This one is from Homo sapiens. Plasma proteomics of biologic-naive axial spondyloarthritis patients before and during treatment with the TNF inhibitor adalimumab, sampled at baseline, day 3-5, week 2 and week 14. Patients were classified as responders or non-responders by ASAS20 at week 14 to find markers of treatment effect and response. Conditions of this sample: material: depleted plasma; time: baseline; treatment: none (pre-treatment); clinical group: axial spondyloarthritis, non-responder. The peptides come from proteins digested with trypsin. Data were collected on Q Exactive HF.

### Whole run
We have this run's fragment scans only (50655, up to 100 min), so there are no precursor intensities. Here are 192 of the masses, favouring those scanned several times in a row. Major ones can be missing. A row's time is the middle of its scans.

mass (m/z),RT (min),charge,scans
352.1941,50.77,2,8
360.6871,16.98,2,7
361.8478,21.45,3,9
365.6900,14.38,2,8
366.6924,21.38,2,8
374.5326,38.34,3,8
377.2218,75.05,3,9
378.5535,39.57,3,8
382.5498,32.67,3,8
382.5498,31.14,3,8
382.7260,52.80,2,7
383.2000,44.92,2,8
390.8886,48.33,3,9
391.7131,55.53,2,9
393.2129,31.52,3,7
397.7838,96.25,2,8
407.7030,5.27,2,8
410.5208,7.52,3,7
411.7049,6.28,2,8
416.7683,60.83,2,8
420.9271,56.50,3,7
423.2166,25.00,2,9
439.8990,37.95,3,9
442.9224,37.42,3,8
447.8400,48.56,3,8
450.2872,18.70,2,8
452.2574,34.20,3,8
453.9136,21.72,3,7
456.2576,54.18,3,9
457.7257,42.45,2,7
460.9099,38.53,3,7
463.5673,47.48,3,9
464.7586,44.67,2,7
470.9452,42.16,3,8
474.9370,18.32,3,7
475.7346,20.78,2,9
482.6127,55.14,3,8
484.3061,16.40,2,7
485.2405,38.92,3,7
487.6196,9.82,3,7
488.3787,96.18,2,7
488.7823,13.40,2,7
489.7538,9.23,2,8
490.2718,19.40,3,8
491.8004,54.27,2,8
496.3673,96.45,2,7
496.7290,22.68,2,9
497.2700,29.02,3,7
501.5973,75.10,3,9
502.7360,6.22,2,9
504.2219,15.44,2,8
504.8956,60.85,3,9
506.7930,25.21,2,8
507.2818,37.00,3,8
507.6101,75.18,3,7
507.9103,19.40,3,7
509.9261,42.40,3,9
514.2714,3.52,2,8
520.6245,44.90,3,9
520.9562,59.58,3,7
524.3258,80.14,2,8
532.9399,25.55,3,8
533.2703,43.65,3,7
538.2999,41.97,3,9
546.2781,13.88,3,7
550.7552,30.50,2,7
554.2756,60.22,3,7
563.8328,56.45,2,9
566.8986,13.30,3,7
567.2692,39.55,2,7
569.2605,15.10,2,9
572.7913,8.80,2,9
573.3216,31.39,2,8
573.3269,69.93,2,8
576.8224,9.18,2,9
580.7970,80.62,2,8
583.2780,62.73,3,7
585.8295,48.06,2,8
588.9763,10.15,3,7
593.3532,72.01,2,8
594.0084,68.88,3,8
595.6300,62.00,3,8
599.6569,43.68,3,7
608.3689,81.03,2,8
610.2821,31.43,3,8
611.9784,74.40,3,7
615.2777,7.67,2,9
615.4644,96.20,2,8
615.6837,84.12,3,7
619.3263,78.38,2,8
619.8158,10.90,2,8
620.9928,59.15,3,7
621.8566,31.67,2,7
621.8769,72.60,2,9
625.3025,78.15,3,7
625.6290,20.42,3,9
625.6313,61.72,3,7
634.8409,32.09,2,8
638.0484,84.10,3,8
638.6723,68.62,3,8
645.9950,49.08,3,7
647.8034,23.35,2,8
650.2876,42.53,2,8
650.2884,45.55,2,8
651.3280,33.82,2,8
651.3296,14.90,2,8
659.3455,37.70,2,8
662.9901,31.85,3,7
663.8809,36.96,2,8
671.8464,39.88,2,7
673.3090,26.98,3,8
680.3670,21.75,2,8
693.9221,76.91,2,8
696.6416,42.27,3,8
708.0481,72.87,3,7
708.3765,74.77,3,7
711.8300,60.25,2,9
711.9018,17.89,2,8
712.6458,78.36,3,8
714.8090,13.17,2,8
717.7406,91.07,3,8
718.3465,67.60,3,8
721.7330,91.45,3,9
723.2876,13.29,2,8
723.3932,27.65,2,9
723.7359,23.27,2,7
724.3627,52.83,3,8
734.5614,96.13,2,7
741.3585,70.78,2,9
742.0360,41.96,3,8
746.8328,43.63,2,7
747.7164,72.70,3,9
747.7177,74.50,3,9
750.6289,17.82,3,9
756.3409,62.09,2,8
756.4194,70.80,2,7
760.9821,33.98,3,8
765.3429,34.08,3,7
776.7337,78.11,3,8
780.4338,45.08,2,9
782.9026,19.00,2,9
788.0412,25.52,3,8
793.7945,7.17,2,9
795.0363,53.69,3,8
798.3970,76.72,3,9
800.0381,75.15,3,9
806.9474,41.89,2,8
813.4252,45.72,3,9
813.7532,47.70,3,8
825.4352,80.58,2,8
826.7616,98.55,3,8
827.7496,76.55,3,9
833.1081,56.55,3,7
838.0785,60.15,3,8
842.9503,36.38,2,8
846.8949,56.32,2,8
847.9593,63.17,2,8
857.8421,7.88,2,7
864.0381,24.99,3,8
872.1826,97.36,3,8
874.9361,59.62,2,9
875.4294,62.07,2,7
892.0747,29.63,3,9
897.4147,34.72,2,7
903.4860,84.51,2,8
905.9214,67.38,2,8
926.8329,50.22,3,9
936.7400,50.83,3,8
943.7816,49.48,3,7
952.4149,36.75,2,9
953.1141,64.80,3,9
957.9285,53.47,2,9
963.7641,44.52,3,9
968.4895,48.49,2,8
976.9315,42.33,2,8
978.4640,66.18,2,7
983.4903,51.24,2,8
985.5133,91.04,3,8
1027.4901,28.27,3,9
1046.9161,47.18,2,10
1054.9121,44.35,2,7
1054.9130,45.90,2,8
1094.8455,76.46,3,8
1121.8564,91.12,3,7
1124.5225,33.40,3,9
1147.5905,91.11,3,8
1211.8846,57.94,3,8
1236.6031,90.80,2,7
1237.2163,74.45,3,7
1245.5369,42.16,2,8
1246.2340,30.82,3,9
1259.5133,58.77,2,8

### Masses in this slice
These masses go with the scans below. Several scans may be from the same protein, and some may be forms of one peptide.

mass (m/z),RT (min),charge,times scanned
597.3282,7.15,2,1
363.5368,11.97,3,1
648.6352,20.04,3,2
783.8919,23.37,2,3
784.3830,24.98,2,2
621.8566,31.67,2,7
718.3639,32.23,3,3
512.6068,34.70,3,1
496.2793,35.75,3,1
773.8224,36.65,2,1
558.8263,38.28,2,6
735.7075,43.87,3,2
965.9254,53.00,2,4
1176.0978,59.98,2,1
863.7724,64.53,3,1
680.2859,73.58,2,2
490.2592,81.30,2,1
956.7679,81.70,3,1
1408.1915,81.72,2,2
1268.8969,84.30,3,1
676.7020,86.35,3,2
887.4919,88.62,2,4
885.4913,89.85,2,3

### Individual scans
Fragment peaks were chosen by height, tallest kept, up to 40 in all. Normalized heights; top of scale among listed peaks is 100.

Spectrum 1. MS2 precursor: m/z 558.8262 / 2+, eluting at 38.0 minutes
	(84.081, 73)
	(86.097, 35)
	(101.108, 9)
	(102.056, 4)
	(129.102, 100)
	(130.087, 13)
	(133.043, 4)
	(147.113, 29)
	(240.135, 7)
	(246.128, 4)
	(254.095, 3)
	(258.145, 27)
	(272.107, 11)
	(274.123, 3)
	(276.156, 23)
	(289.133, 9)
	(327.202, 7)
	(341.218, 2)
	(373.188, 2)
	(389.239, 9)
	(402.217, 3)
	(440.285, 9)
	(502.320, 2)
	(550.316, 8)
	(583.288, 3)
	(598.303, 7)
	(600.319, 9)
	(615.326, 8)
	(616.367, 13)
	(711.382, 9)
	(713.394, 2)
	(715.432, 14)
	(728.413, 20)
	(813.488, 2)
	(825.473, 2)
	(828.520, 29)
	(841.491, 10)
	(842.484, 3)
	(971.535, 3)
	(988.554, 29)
Proposed sequence: KC(+57.02)LVNLIEK
Posterior probability: 0.99
Runners-up: none in contention
From: Complement factor B (CFB, P00751)
Annotated peaks: imm. K-17 84.08, imm. L/I 86.10, a1 101.11, imm. E 102.06, y1-18 129.10, y1-17 130.09, imm. C(cam) 133.04, y1 147.11, int(C(+57.02)L-28) 246.13, y2-18 258.15, b2-17 272.11, int(C(+57.02)L) 274.12, y2 276.16, b2 289.13, int(LVN) 327.20, int(NLI) 341.22, int(C(+57.02)LV) 373.19, y3 389.24, b3 402.22, int(LVNL) 440.29, y4 502.32, prec-17^2+ 550.32, b5-17 598.30, b5 615.33, y5 616.37, b6-17 711.38, y6 715.43, b6 728.41, y7 828.52, b7 841.49, y8 988.55

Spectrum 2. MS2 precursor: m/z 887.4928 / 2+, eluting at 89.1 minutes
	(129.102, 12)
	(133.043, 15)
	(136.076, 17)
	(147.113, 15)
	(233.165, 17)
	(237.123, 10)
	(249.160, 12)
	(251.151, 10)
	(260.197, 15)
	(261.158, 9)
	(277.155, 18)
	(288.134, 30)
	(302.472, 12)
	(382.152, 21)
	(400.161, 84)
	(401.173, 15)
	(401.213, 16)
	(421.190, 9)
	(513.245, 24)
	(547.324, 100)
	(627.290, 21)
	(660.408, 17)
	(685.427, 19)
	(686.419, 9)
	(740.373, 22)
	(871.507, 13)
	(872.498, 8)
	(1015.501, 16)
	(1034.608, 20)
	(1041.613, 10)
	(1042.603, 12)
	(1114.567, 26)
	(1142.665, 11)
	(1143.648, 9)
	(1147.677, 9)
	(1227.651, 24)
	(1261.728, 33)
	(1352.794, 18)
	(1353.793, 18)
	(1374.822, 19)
Proposed sequence: DFHINLFQVLPW(+3.99)LK
Posterior probability: 0.90
Runners-up: none in contention
From: Complement factor B (CFB, P00751)
Annotated peaks: y1-18 129.10, y1 147.11, int(LF-28) 233.17, int(HI) 251.15, y2 260.20, int(LF) 261.16, int(PW(+3.99)) 288.13, b3-18 382.15, b3 400.16, b4 513.25, y4 547.32, b5 627.29, y5 660.41, b6 740.37, b8 1015.50, y8 1034.61, b9 1114.57, y9 1147.68, b10 1227.65, y10 1261.73, y11 1374.82

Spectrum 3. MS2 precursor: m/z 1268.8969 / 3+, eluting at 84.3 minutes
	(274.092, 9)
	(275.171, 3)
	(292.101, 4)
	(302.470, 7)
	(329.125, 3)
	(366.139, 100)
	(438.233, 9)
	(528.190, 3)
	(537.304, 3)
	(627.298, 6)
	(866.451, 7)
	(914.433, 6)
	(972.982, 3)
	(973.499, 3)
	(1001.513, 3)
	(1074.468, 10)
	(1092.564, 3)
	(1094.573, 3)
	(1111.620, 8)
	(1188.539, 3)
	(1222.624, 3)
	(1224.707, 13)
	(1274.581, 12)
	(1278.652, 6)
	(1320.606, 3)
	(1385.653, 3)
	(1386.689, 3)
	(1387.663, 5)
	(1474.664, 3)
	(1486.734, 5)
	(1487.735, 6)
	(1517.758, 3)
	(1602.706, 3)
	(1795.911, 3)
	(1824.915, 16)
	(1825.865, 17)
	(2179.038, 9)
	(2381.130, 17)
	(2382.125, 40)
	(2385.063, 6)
Proposed sequence: VKDMENLEDVFYQM(+15.99)IDESQSLSLC(+57.02)GMVWEHR
Posterior probability: 0.55
Runners-up: other (prob. 0.45)
From: Complement factor B (CFB, P00751), if the peptide is right
Annotated peaks: y4 627.30, y7 914.43, b9 1074.47, y10 1274.58, b11 1320.61, y11 1387.66, y12 1474.66

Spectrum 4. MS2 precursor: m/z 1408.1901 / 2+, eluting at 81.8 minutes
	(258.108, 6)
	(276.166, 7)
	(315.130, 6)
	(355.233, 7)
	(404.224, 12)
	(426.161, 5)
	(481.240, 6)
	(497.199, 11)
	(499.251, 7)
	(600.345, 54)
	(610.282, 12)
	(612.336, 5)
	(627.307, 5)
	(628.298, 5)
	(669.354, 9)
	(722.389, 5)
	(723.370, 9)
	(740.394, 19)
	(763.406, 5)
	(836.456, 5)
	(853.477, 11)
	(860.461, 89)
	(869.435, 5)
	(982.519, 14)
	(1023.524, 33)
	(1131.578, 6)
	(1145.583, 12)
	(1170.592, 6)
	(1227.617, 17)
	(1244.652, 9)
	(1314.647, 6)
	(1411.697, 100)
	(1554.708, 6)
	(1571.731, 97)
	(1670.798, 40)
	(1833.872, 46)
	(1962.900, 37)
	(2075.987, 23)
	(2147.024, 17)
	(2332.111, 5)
Proposed sequence: LLQEGQALEYVC(+57.02)PSGFYPYPVQTR
Posterior probability: 0.99
Runners-up: none in contention
From: Complement factor B (CFB, P00751)
Annotated peaks: int(QE) 258.11, y2 276.17, int(QEG) 315.13, b3 355.23, y3 404.22, y5 600.35, b6 669.35, b7-18 722.39, b7-17 723.37, b7 740.39, y6 763.41, b8-17 836.46, b8 853.48, y7 860.46, b9 982.52, y8 1023.52, b10 1145.58, y9 1170.59, y10 1227.62, b11 1244.65, y11 1314.65, y12 1411.70, y13-17 1554.71, y13 1571.73, y14 1670.80, y15 1833.87, y16 1962.90, y17 2075.99, y18 2147.02, y20 2332.11

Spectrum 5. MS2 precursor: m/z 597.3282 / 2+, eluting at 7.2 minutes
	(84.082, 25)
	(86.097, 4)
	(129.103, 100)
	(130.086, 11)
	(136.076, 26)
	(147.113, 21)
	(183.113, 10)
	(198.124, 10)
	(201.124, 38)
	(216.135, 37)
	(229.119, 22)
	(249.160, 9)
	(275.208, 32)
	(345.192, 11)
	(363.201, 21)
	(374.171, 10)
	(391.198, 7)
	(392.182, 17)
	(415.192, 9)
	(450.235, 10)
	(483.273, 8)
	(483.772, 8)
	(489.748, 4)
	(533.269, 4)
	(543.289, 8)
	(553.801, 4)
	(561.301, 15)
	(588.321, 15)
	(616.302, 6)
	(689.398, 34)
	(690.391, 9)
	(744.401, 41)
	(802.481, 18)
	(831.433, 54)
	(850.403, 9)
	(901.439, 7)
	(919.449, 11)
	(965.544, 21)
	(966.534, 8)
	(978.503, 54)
Proposed sequence: EVYIKNGDKK
Posterior probability: 0.99
Runners-up: none in contention
From: Complement factor B (CFB, P00751)
Annotated peaks: imm. K-17 84.08, imm. L/I 86.10, y1-18 129.10, y1-17 130.09, imm. Y 136.08, y1 147.11, a2 201.12, b2 229.12, y2 275.21, b3-18 374.17, b3 392.18, int(KNGD) 415.19, y8^2+ 483.27, y8^2+ isotope 483.77, y5-18 543.29, y5 561.30, prec-18^2+ 588.32, y6 689.40, y7 802.48, b8-18 901.44, b8 919.45, y8 965.54

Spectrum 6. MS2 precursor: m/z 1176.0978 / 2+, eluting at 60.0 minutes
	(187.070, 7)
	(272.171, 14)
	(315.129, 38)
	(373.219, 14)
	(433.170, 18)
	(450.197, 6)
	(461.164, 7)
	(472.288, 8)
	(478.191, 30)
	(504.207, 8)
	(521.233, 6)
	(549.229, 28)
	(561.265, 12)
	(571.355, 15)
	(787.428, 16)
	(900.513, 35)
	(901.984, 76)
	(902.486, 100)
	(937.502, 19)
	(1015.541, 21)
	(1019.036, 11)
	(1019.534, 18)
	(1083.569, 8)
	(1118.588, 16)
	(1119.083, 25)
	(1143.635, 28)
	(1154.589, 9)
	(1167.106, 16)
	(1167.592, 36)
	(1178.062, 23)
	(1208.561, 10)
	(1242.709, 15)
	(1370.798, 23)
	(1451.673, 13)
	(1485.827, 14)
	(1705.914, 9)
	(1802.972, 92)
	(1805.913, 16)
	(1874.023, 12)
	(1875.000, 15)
Proposed sequence: DAQYAPGYDKVKDISEVVTPR
Posterior probability: 0.99
Runners-up: none in contention
From: Complement factor B (CFB, P00751)
Annotated peaks: b2 187.07, y2 272.17, b3 315.13, y3 373.22, int(PGYD) 433.17, a4 450.20, b4-17 461.16, y4 472.29, b4 478.19, a5 521.23, b5 549.23, int(PGYDK) 561.27, y5 571.36, y7 787.43, y8 900.51, y16^2+ 901.98, y16^2+ isotope 902.49, y17^2+ 937.50, y9 1015.54, y18^2+ 1019.04, y18^2+ isotope 1019.53, y20^2+ 1118.59, y20^2+ isotope 1119.08, y10 1143.64, prec-17^2+ 1167.59, b11 1208.56, y11 1242.71, y12 1370.80, b13 1451.67, y13 1485.83, y15 1705.91, y16 1802.97

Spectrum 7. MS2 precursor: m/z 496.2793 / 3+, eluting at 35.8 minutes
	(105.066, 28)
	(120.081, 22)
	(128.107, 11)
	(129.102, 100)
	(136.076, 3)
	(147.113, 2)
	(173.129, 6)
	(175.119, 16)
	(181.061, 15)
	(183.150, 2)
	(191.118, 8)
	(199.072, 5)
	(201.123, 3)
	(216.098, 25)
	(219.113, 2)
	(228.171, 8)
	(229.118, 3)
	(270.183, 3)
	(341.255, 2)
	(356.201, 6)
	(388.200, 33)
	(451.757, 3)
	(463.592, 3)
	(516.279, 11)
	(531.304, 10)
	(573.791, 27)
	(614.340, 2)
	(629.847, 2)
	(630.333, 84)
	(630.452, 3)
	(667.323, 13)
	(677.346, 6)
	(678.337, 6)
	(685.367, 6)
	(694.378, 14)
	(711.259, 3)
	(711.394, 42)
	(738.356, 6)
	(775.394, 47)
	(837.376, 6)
Proposed sequence: VKIDQ(+0.98)TVEELRR
Posterior probability: 0.98
Runners-up: none in contention
From: Apolipoprotein A-IV (APOA4, P06727)
Annotated peaks: y1 175.12, b2 228.17, b3 341.26, y7^2+ 451.76, y8^2+ 516.28, y9^2+ 573.79, y10^2+ 630.33, y5-17 685.37, y11^2+ 694.38

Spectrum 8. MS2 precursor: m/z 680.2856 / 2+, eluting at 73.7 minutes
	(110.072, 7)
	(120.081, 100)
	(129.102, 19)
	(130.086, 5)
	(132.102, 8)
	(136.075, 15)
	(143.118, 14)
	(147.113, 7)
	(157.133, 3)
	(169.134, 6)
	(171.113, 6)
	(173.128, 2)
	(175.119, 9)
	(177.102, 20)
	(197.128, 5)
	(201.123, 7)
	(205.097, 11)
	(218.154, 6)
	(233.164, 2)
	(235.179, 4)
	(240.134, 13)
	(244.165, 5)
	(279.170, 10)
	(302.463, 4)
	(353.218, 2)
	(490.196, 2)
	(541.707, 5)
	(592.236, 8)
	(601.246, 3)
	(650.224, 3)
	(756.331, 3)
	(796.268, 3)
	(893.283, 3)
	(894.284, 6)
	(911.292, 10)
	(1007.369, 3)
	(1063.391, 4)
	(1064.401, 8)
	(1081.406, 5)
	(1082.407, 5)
Proposed sequence: EKLQDEDLGFL and an iron(III) ion in place of three protons (+52.911 Da), position not fixed by the fragments
Posterior probability: 0.40
Runners-up: other (prob. 0.60)
From: Complement factor B (CFB, P00751), if the peptide is right
Annotated peaks: imm. F 120.08, y1 132.10, int(LG-28) 143.12, int(LG) 171.11, int(GF-28) 177.10, int(GF) 205.10, b2-18 240.13, y2 279.17, b3-18 353.22, b6 796.27, b7-18 893.28, b7 911.29, b9-18 1063.39, b9 1081.41, b9 isotope 1082.41

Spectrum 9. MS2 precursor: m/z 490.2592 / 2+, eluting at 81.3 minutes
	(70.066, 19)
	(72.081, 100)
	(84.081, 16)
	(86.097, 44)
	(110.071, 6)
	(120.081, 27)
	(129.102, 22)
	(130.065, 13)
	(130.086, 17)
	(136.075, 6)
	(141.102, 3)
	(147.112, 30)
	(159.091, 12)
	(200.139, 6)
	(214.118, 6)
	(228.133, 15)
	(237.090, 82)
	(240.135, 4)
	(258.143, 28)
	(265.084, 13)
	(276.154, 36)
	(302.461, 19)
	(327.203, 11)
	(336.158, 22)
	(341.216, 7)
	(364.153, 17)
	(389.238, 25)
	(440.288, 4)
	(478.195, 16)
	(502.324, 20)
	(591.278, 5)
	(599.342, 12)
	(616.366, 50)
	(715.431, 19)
Against scan 1, the neutral mass is about 137.13 Da lighter. Recurring here: that scan's y1, y2, y3, y4, y5 and y6. Moved by the same mass: that scan's b3 to 265.08 (b2 here), b5 to 478.20 (b4 here), b6 to 591.28 (b5 here).
Proposed sequence: C(+47.98)LVNLIEK
Posterior probability: 0.85
Runners-up: other (prob. 0.15)
From: Complement factor B (CFB, P00751)
Annotated peaks: imm. V 72.08, imm. K-17 84.08, imm. L/I 86.10, y1-18 129.10, y1-17 130.09, y1 147.11, int(NL-28) 200.14, int(VN) 214.12, int(NL) 228.13, a2 237.09, y2-18 258.14, b2 265.08, y2 276.15, int(LVN) 327.20, a3 336.16, int(NLI) 341.22, b3 364.15, y3 389.24, int(LVNL) 440.29, b4 478.20, y4 502.32, b5 591.28, y5-17 599.34, y5 616.37, y6 715.43

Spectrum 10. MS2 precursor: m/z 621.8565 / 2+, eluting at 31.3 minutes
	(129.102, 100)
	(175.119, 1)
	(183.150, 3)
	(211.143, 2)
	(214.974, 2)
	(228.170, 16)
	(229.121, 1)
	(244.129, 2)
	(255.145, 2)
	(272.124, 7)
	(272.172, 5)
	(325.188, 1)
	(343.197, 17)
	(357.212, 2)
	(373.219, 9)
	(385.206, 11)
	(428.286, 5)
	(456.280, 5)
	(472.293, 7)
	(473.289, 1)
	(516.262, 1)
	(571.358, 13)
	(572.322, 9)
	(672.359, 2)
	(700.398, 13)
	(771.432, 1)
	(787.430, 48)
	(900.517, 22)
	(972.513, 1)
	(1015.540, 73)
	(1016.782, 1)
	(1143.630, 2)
Against scan 6, the neutral mass is about 1108.48 Da lighter. The peaks in common include that scan's y2, y3, y5, y7, y8, y9 and y10. Shifted by that mass: scan 6's b13 to 343.20 (b3 here).
Proposed sequence: VKDISEVVTPR
Posterior probability: 0.99
Runners-up: none in contention
From: Complement factor B (CFB, P00751)
Annotated peaks: y1 175.12, b2-17 211.14, b2 228.17, int(DI) 229.12, int(KD) 244.13, y2-17 255.15, y2 272.17, b3-18 325.19, b3 343.20, int(KDI) 357.21, y3 373.22, a4 428.29, b4 456.28, y5 571.36, y10^2+ 572.32, b6 672.36, y6 700.40, b7 771.43, y7 787.43, y8 900.52, y9 1015.54, y10 1143.63

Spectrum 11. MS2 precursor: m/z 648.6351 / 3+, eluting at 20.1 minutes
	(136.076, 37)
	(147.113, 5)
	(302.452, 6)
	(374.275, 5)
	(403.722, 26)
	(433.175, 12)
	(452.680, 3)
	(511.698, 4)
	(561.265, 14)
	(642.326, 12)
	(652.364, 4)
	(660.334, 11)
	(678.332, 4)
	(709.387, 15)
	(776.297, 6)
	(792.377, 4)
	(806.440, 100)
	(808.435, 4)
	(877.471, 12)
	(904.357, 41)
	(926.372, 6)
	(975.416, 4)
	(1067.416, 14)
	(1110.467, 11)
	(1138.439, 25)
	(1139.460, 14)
Proposed sequence: GSC(+57.02)ERDAQYAPGYDKVK
Posterior probability: 0.99
Runners-up: none in contention
From: Complement factor B (CFB, P00751)
Annotated peaks: imm. Y 136.08, y1 147.11, y3 374.28, y7^2+ 403.72, b8^2+ 452.68, int(PGYDK) 561.27, y5 652.36, int(PGYDKV) 660.33, y6 709.39, b7 776.30, y7 806.44, y8 877.47, b8 904.36, b9 1067.42

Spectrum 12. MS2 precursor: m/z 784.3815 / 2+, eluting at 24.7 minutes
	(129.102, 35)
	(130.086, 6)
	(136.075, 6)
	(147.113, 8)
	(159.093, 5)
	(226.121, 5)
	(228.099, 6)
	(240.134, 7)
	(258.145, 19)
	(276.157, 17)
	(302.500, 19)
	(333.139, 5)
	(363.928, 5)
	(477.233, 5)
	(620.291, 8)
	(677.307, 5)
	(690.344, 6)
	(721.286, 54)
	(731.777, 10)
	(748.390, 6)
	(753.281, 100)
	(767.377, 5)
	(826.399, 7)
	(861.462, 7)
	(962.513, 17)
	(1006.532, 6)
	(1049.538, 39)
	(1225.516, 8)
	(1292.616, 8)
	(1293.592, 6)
Proposed sequence: STGSWSTLKTQDQ(+0.98)K
Posterior probability: 0.99
Runners-up: none in contention
From: Complement factor B (CFB, P00751)
Annotated peaks: y1-18 129.10, y1-17 130.09, y1 147.11, imm. W 159.09, b3-18 228.10, y2-18 258.15, y2 276.16, b4 333.14, y5 620.29, y12^2+ 690.34, y6 748.39, y7 861.46, y8 962.51, b10 1049.54, b12 1292.62

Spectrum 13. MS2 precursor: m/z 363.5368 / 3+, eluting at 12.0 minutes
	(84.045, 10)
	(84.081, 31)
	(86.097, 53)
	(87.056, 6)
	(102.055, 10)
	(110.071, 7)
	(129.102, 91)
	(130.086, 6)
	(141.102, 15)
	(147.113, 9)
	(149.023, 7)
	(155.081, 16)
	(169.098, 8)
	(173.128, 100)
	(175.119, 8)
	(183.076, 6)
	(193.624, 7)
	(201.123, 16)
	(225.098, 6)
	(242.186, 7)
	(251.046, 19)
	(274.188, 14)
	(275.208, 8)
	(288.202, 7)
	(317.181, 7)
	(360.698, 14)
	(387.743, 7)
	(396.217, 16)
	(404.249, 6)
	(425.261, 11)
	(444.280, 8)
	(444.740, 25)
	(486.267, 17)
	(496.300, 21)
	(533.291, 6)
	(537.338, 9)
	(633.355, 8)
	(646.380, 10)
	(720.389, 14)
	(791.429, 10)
Proposed sequence: KEKEEAVQK
Posterior probability: 0.55
Runners-up: other (prob. 0.45)
From: U2 small nuclear ribonucleoprotein auxiliary factor 35 kDa subunit-related protein 1 (ZRSR2P1, Q15695), if the peptide is right
Annotated peaks: imm. E-18 84.05, imm. K-17 84.08, imm. E 102.06, y1-18 129.10, y1-17 130.09, y1 147.11, b3^2+ 193.62

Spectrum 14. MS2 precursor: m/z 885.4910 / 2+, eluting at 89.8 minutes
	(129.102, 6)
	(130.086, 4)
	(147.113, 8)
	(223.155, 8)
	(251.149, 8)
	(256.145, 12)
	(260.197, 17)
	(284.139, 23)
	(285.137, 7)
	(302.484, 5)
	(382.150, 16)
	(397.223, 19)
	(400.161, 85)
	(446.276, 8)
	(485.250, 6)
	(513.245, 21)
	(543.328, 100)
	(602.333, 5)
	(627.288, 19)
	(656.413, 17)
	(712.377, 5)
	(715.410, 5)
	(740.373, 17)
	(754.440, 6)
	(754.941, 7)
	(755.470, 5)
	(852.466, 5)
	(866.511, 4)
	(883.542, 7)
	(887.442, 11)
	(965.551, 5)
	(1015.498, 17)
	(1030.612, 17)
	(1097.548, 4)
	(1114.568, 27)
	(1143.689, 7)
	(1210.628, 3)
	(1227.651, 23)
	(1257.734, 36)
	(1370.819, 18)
Against scan 2, the neutral mass is about 4.00 Da lighter. Shared peaks include scan 2's b4, b5, b6, b8, b9, b10, y1 and y2. Shifted by that mass: scan 2's y4 to 543.33, y5 to 656.41, y8 to 1030.61, y9 to 1143.69, y10 to 1257.73.
Proposed sequence: DFHINLFQVLPWLK
Posterior probability: 0.99
Runners-up: none in contention
From: Complement factor B (CFB, P00751)
Annotated peaks: y1-18 129.10, y1-17 130.09, y1 147.11, int(HI-28) 223.16, int(HI) 251.15, int(PW-28) 256.15, y2 260.20, int(PW) 284.14, int(FH) 285.14, b3-18 382.15, int(LPW) 397.22, b3 400.16, y3 446.28, a4 485.25, b4 513.25, y4 543.33, b5 627.29, y5 656.41, a6 712.38, b6 740.37, y12^2+ 754.44, y12^2+ isotope 754.94, y7-17 866.51, y7 883.54, b7 887.44, b8 1015.50, y8 1030.61, b9-17 1097.55, b9 1114.57, y9 1143.69, b10-17 1210.63, b10 1227.65, y10 1257.73, y11 1370.82

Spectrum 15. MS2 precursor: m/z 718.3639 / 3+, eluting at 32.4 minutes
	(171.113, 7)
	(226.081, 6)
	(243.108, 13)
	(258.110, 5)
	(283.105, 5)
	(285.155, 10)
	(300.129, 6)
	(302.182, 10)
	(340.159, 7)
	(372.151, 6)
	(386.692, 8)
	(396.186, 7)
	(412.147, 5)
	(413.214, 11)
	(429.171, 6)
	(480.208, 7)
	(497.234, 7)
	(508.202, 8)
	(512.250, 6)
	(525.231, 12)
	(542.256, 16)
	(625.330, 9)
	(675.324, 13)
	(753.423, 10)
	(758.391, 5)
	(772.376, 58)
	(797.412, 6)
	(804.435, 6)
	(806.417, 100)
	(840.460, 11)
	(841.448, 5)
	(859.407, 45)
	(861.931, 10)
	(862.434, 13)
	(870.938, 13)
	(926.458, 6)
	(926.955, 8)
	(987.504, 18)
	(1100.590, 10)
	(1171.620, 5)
Proposed sequence: LGNQEPGGQTALKSPPGVC(+57.02)SR
Posterior probability: 0.99
Runners-up: none in contention
From: Alpha-2-antiplasmin (SERPINF2, P08697)
Annotated peaks: b2 171.11, int(NQ) 243.11, int(QE) 258.11, b3 285.16, int(GNQ) 300.13, int(PGGQ) 340.16, int(NQE) 372.15, y7^2+ 386.69, b4-17 396.19, b4 413.21, int(GNQE) 429.17, b5-17 525.23, b5 542.26, y6 675.32, y7 772.38, y16-18^2+ 797.41, y16^2+ 806.42, y8 859.41, y17-18^2+ 861.93, y17-18^2+ isotope 862.43, y17^2+ 870.94, y18-17^2+ 926.46, y18-17^2+ isotope 926.96, y9 987.50, y10 1100.59, y11 1171.62

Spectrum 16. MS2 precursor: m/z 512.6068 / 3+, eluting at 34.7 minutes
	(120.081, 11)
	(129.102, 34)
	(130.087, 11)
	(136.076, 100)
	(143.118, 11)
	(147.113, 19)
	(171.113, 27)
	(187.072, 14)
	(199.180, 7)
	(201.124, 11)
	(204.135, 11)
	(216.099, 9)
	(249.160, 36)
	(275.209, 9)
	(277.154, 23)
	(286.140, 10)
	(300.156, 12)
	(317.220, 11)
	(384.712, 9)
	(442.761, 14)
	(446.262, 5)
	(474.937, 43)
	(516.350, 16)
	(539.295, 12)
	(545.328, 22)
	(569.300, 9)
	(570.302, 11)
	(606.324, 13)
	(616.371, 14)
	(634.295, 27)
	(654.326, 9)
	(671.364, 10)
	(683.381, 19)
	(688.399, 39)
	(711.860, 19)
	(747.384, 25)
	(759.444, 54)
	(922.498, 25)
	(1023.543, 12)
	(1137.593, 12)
Proposed sequence: LGEVNTYAGDLQKK
Posterior probability: 0.99
Runners-up: none in contention
From: Apolipoprotein A-IV (APOA4, P06727)
Annotated peaks: y1-18 129.10, y1-17 130.09, imm. Y 136.08, a2 143.12, y1 147.11, b2 171.11, int(GE) 187.07, int(NT) 216.10, y2 275.21, int(GEV) 286.14, b3 300.16, y4 516.35, y10^2+ 569.30, y6-17 671.36, y6 688.40, y13^2+ 711.86, y7 759.44, y8 922.50, y9 1023.54, y10 1137.59

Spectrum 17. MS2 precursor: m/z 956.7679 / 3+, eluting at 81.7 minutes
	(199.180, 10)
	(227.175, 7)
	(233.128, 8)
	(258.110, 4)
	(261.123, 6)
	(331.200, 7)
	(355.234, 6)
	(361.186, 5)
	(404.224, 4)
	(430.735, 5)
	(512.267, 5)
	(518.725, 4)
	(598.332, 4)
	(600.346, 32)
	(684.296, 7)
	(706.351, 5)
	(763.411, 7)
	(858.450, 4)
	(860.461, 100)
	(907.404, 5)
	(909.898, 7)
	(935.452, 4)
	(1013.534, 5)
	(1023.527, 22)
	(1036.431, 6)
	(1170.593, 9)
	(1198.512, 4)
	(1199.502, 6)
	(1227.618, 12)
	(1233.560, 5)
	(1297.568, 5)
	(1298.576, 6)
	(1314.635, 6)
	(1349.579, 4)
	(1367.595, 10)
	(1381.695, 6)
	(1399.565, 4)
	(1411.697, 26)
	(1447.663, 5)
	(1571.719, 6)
Against scan 4, this peptide measures about 52.92 Da heavier. Shared peaks include scan 4's y6, y7, y8, y9, y10, y11, y12 and y13. Shifted by that mass: scan 4's b11 to 1297.57.
Proposed sequence: LLQEGQALEYVC(+57.02)PSGFYPYPVQTR with an iron(III) ion in place of three protons (+52.911 Da); the site is not settled
Posterior probability: 0.90
Runners-up: none in contention
From: Complement factor B (CFB, P00751)
Annotated peaks: a2 199.18, b2 227.18, int(YP-28) 233.13, int(QE) 258.11, int(YP) 261.12, b3 355.23, y3 404.22, y7^2+ 430.74, y8^2+ 512.27, y5 600.35, y12^2+ 706.35, y6 763.41, y7 860.46, y8 1023.53, y9 1170.59, y10 1227.62, b11 1297.57, b11 isotope 1298.58, y11 1314.64, y12 1411.70, y13 1571.72

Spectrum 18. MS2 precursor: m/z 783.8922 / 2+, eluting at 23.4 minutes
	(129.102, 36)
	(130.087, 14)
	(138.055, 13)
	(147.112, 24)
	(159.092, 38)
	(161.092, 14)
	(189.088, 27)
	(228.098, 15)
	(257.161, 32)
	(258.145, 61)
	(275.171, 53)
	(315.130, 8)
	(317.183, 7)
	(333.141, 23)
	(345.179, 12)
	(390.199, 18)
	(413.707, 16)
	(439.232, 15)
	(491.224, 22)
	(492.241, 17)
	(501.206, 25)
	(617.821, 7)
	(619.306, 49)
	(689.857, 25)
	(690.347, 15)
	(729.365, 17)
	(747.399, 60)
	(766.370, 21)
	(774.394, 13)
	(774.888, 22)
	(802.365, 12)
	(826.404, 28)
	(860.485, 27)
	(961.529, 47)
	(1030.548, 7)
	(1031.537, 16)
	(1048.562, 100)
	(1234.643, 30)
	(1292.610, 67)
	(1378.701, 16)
Compared with scan 12, the neutral mass is about 0.98 Da lighter. The peaks in common include that scan's b4, b12 and y1. Moved by the same mass: that scan's y2 to 275.17, y5 to 619.31, y6 to 747.40, y7 to 860.49, y8 to 961.53.
Proposed sequence: STGSWSTLKTQDQK
Posterior probability: 0.99
Runners-up: none in contention
From: Complement factor B (CFB, P00751)
Annotated peaks: y1-18 129.10, y1-17 130.09, y1 147.11, imm. W 159.09, a2 161.09, b2 189.09, b3-18 228.10, y2-18 257.16, y2-17 258.15, y2 275.17, b4-18 315.13, b4 333.14, y3 390.20, b5-18 501.21, y10^2+ 617.82, y5 619.31, y12^2+ 689.86, y6 747.40, prec-18^2+ 774.89, b8-18 802.37, y7 860.49, y8 961.53, y9-18 1030.55, y9-17 1031.54, y9 1048.56, y10 1234.64, b12 1292.61, y12 1378.70

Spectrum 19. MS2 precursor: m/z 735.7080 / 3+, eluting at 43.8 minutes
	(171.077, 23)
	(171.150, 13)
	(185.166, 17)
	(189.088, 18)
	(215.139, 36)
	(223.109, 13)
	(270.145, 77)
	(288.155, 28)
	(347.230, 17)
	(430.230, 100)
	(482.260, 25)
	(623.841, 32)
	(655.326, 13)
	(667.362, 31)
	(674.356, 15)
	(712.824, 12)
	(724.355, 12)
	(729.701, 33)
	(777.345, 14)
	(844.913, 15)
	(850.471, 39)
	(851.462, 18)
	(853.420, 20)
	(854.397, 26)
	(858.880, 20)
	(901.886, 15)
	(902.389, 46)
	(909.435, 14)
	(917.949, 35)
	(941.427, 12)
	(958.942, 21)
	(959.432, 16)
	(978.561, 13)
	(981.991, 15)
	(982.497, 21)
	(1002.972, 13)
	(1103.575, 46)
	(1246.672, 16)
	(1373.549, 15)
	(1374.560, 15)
Proposed sequence: ELKEQQ(+0.98)DSPGNKDFLQSLK
Posterior probability: 0.45
Runners-up: ELKEQ(+0.98)QDSPGNKDFLQSLK (prob. 0.45)
The doubt is over which residue is modified.
From: Alpha-2-antiplasmin (SERPINF2, P08697)
Annotated peaks for the leading candidate: a2 215.14, y3 347.23, b4-18 482.26, y11^2+ 623.84, y12^2+ 667.36, prec-18^3+ 729.70, y15-17^2+ 844.91, y7 850.47, y15^2+ 853.42, b7-18 854.40, y16-17^2+ 909.44, y16^2+ 917.95, b8-18 941.43, b8 959.43, y8 978.56, y17^2+ 981.99, y17^2+ isotope 982.50, y11 1246.67

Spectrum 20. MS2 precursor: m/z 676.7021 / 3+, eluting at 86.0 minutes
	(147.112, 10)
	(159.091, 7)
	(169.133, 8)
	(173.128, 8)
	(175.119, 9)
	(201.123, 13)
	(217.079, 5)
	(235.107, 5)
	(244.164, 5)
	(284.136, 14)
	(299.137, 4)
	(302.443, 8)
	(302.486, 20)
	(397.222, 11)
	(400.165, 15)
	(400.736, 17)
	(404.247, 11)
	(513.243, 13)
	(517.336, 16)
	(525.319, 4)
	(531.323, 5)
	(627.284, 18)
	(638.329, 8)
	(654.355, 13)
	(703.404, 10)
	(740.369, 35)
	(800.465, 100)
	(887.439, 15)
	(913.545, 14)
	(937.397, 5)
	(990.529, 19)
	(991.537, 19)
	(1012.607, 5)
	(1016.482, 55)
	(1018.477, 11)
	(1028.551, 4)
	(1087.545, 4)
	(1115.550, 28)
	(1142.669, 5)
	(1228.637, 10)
Against scan 14, the neutral mass is about 258.12 Da heavier. The peaks in common include that scan's b3, b4, b5, b6, b7 and y1.
Proposed sequence: DFHINLFQ(+0.98)VLPWLKEK
Posterior probability: 0.99
Runners-up: none in contention
From: Complement factor B (CFB, P00751)
Annotated peaks: y1 147.11, imm. W 159.09, a2 235.11, int(PW) 284.14, int(LPW) 397.22, b3 400.17, y6^2+ 400.74, y3 404.25, b4 513.24, y4 517.34, int(PWLK) 525.32, b5 627.28, int(PWLKE) 654.36, y5 703.40, b6 740.37, y6 800.47, b7 887.44, y7 913.55, y8 1012.61, b8 1016.48, a9 1087.55, b9 1115.55, b10 1228.64

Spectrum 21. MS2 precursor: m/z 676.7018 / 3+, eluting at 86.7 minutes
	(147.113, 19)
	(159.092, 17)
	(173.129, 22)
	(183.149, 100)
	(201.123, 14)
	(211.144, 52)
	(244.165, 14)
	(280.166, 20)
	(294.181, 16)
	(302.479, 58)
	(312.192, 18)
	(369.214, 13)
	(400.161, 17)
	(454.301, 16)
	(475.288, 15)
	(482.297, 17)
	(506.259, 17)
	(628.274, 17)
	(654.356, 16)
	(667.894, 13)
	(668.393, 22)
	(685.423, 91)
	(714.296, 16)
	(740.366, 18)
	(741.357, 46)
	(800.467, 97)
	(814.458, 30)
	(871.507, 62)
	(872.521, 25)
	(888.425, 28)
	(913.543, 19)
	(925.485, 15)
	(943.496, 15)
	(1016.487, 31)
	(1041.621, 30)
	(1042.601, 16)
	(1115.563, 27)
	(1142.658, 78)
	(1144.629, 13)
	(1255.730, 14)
The same precursor as scan 20. A modification may sit on another residue here, which would move the fragments between the two sites. The peaks in common include scan 20's b3, b8, b9, y1, y6 and y7.
Proposed sequence: DFHIN(+0.98)LFQVLPWLKEK
Posterior probability: 0.98
Runners-up: none in contention
From: Complement factor B (CFB, P00751)
Annotated peaks: y1 147.11, imm. W 159.09, b3 400.16, b5 628.27, b6 741.36, y6 800.47, b7 888.43, y7 913.54, b8 1016.49, b9 1115.56

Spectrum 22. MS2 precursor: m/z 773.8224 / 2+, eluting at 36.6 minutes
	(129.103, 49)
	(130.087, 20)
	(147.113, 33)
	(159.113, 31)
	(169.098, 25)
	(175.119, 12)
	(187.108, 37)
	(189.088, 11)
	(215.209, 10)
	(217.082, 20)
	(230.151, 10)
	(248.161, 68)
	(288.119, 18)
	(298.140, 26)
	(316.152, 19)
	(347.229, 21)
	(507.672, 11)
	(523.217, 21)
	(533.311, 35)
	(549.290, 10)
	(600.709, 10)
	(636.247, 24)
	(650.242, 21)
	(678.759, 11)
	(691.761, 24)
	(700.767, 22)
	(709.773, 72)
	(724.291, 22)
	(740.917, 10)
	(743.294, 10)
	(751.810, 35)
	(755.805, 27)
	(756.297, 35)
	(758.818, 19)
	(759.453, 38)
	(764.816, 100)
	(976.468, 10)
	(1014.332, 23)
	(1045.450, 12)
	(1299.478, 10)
Proposed sequence: VSEADSSNADWVTK and a potassium ion in place of a proton (+37.956 Da), position not fixed by the fragments
Posterior probability: 0.90
Runners-up: none in contention
From: Complement factor B (CFB, P00751)
Annotated peaks: y1-18 129.10, y1-17 130.09, y1 147.11, a2 159.11, b2-18 169.10, b2 187.11, int(SE-28) 189.09, int(SE) 217.08, y2-18 230.15, y2 248.16, int(SEA) 288.12, b3-18 298.14, b3 316.15, y3 347.23, y9^2+ 523.22, y4 533.31, y13^2+ 724.29, prec-18^2+ 764.82, b10 1014.33, y9 1045.45, b12 1299.48

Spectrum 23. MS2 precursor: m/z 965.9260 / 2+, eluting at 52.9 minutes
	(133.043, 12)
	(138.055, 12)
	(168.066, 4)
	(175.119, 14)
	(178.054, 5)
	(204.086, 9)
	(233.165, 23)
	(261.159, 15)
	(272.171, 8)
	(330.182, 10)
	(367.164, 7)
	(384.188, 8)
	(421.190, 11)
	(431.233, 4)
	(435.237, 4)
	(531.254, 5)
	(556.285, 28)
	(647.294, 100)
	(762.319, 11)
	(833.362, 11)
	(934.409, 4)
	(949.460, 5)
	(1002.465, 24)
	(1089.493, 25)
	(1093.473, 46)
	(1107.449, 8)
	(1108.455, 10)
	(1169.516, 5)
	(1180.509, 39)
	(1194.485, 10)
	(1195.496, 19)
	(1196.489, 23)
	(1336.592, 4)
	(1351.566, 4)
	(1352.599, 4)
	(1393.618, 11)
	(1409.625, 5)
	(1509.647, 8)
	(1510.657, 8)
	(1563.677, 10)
Proposed sequence: unknown

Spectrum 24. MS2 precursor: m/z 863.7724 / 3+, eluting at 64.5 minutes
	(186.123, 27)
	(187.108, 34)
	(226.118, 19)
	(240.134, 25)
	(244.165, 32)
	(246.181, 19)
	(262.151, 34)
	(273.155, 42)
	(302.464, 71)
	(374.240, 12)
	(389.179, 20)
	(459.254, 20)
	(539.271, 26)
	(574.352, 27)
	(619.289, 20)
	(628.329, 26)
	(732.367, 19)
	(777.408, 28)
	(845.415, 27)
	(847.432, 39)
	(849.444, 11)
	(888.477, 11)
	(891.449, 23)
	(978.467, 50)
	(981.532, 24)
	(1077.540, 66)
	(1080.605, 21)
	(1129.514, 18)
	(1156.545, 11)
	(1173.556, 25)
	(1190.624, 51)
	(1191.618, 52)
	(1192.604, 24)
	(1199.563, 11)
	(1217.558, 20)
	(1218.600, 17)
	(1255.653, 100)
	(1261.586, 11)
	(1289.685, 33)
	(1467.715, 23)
Proposed sequence: unassigned

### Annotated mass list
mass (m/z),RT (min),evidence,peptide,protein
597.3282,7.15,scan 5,EVYIKNGDKK,CFB
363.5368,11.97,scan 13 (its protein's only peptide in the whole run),KEKEEAVQK (uncertain),"ZRSR2P1, if the peptide is right (rests on one peptide)"
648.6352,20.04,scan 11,GSC(+57.02)ERDAQYAPGYDKVK,CFB
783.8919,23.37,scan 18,STGSWSTLKTQDQK,CFB
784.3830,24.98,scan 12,STGSWSTLKTQDQ(+0.98)K,CFB
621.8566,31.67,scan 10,VKDISEVVTPR,CFB
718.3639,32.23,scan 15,LGNQEPGGQTALKSPPGVC(+57.02)SR,SERPINF2
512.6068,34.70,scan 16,LGEVNTYAGDLQKK,APOA4
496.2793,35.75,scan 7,VKIDQ(+0.98)TVEELRR,APOA4
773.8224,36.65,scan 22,VSEADSSNADWVTK with a potassium ion in place of a proton (+37.956 Da) (unlocalised),CFB
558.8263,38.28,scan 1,KC(+57.02)LVNLIEK,CFB
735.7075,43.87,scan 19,ELKEQQ(+0.98)DSPGNKDFLQSLK (site uncertain),SERPINF2
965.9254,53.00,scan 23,no label,-
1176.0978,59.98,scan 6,DAQYAPGYDKVKDISEVVTPR,CFB
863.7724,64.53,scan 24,no label,-
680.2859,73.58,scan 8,"EKLQDEDLGFL, carrying an iron(III) ion in place of three protons (+52.911 Da) at an undetermined site (only a guess)","CFB, if the peptide is right"
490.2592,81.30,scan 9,C(+47.98)LVNLIEK,CFB
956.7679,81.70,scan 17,LLQEGQALEYVC(+57.02)PSGFYPYPVQTR + an iron(III) ion in place of three protons (+52.911 Da) (site open),CFB
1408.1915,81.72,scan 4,LLQEGQALEYVC(+57.02)PSGFYPYPVQTR,CFB
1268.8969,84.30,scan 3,VKDMENLEDVFYQM(+15.99)IDESQSLSLC(+57.02)GMVWEHR (uncertain),"CFB, if the peptide is right"
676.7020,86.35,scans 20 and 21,DFHINLFQ(+0.98)VLPWLKEK,CFB
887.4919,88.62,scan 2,DFHINLFQVLPW(+3.99)LK,CFB
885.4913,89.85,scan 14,DFHINLFQVLPWLK,CFB

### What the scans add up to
- Scans 1, 2, 4, 5, 6, 9, 10, 11, 12, 14, 17, 18, 20, 21 and 22: 11 peptides of Complement factor B (CFB, P00751). These scans cover residues 51-74, 78-91, 291-299, 324-337, 644-679 and 740-755 of its 764 residues. Scans 3 and 8 may belong here too.
- Scans 7 and 16: 2 peptides of Apolipoprotein A-IV (APOA4, P06727). These scans cover residues 66-79 and 210-221 of its 396 residues.
- Scans 15 and 19: 2 peptides of Alpha-2-antiplasmin (SERPINF2, P08697). These scans cover residues 52-72 and 443-461 of its 491 residues.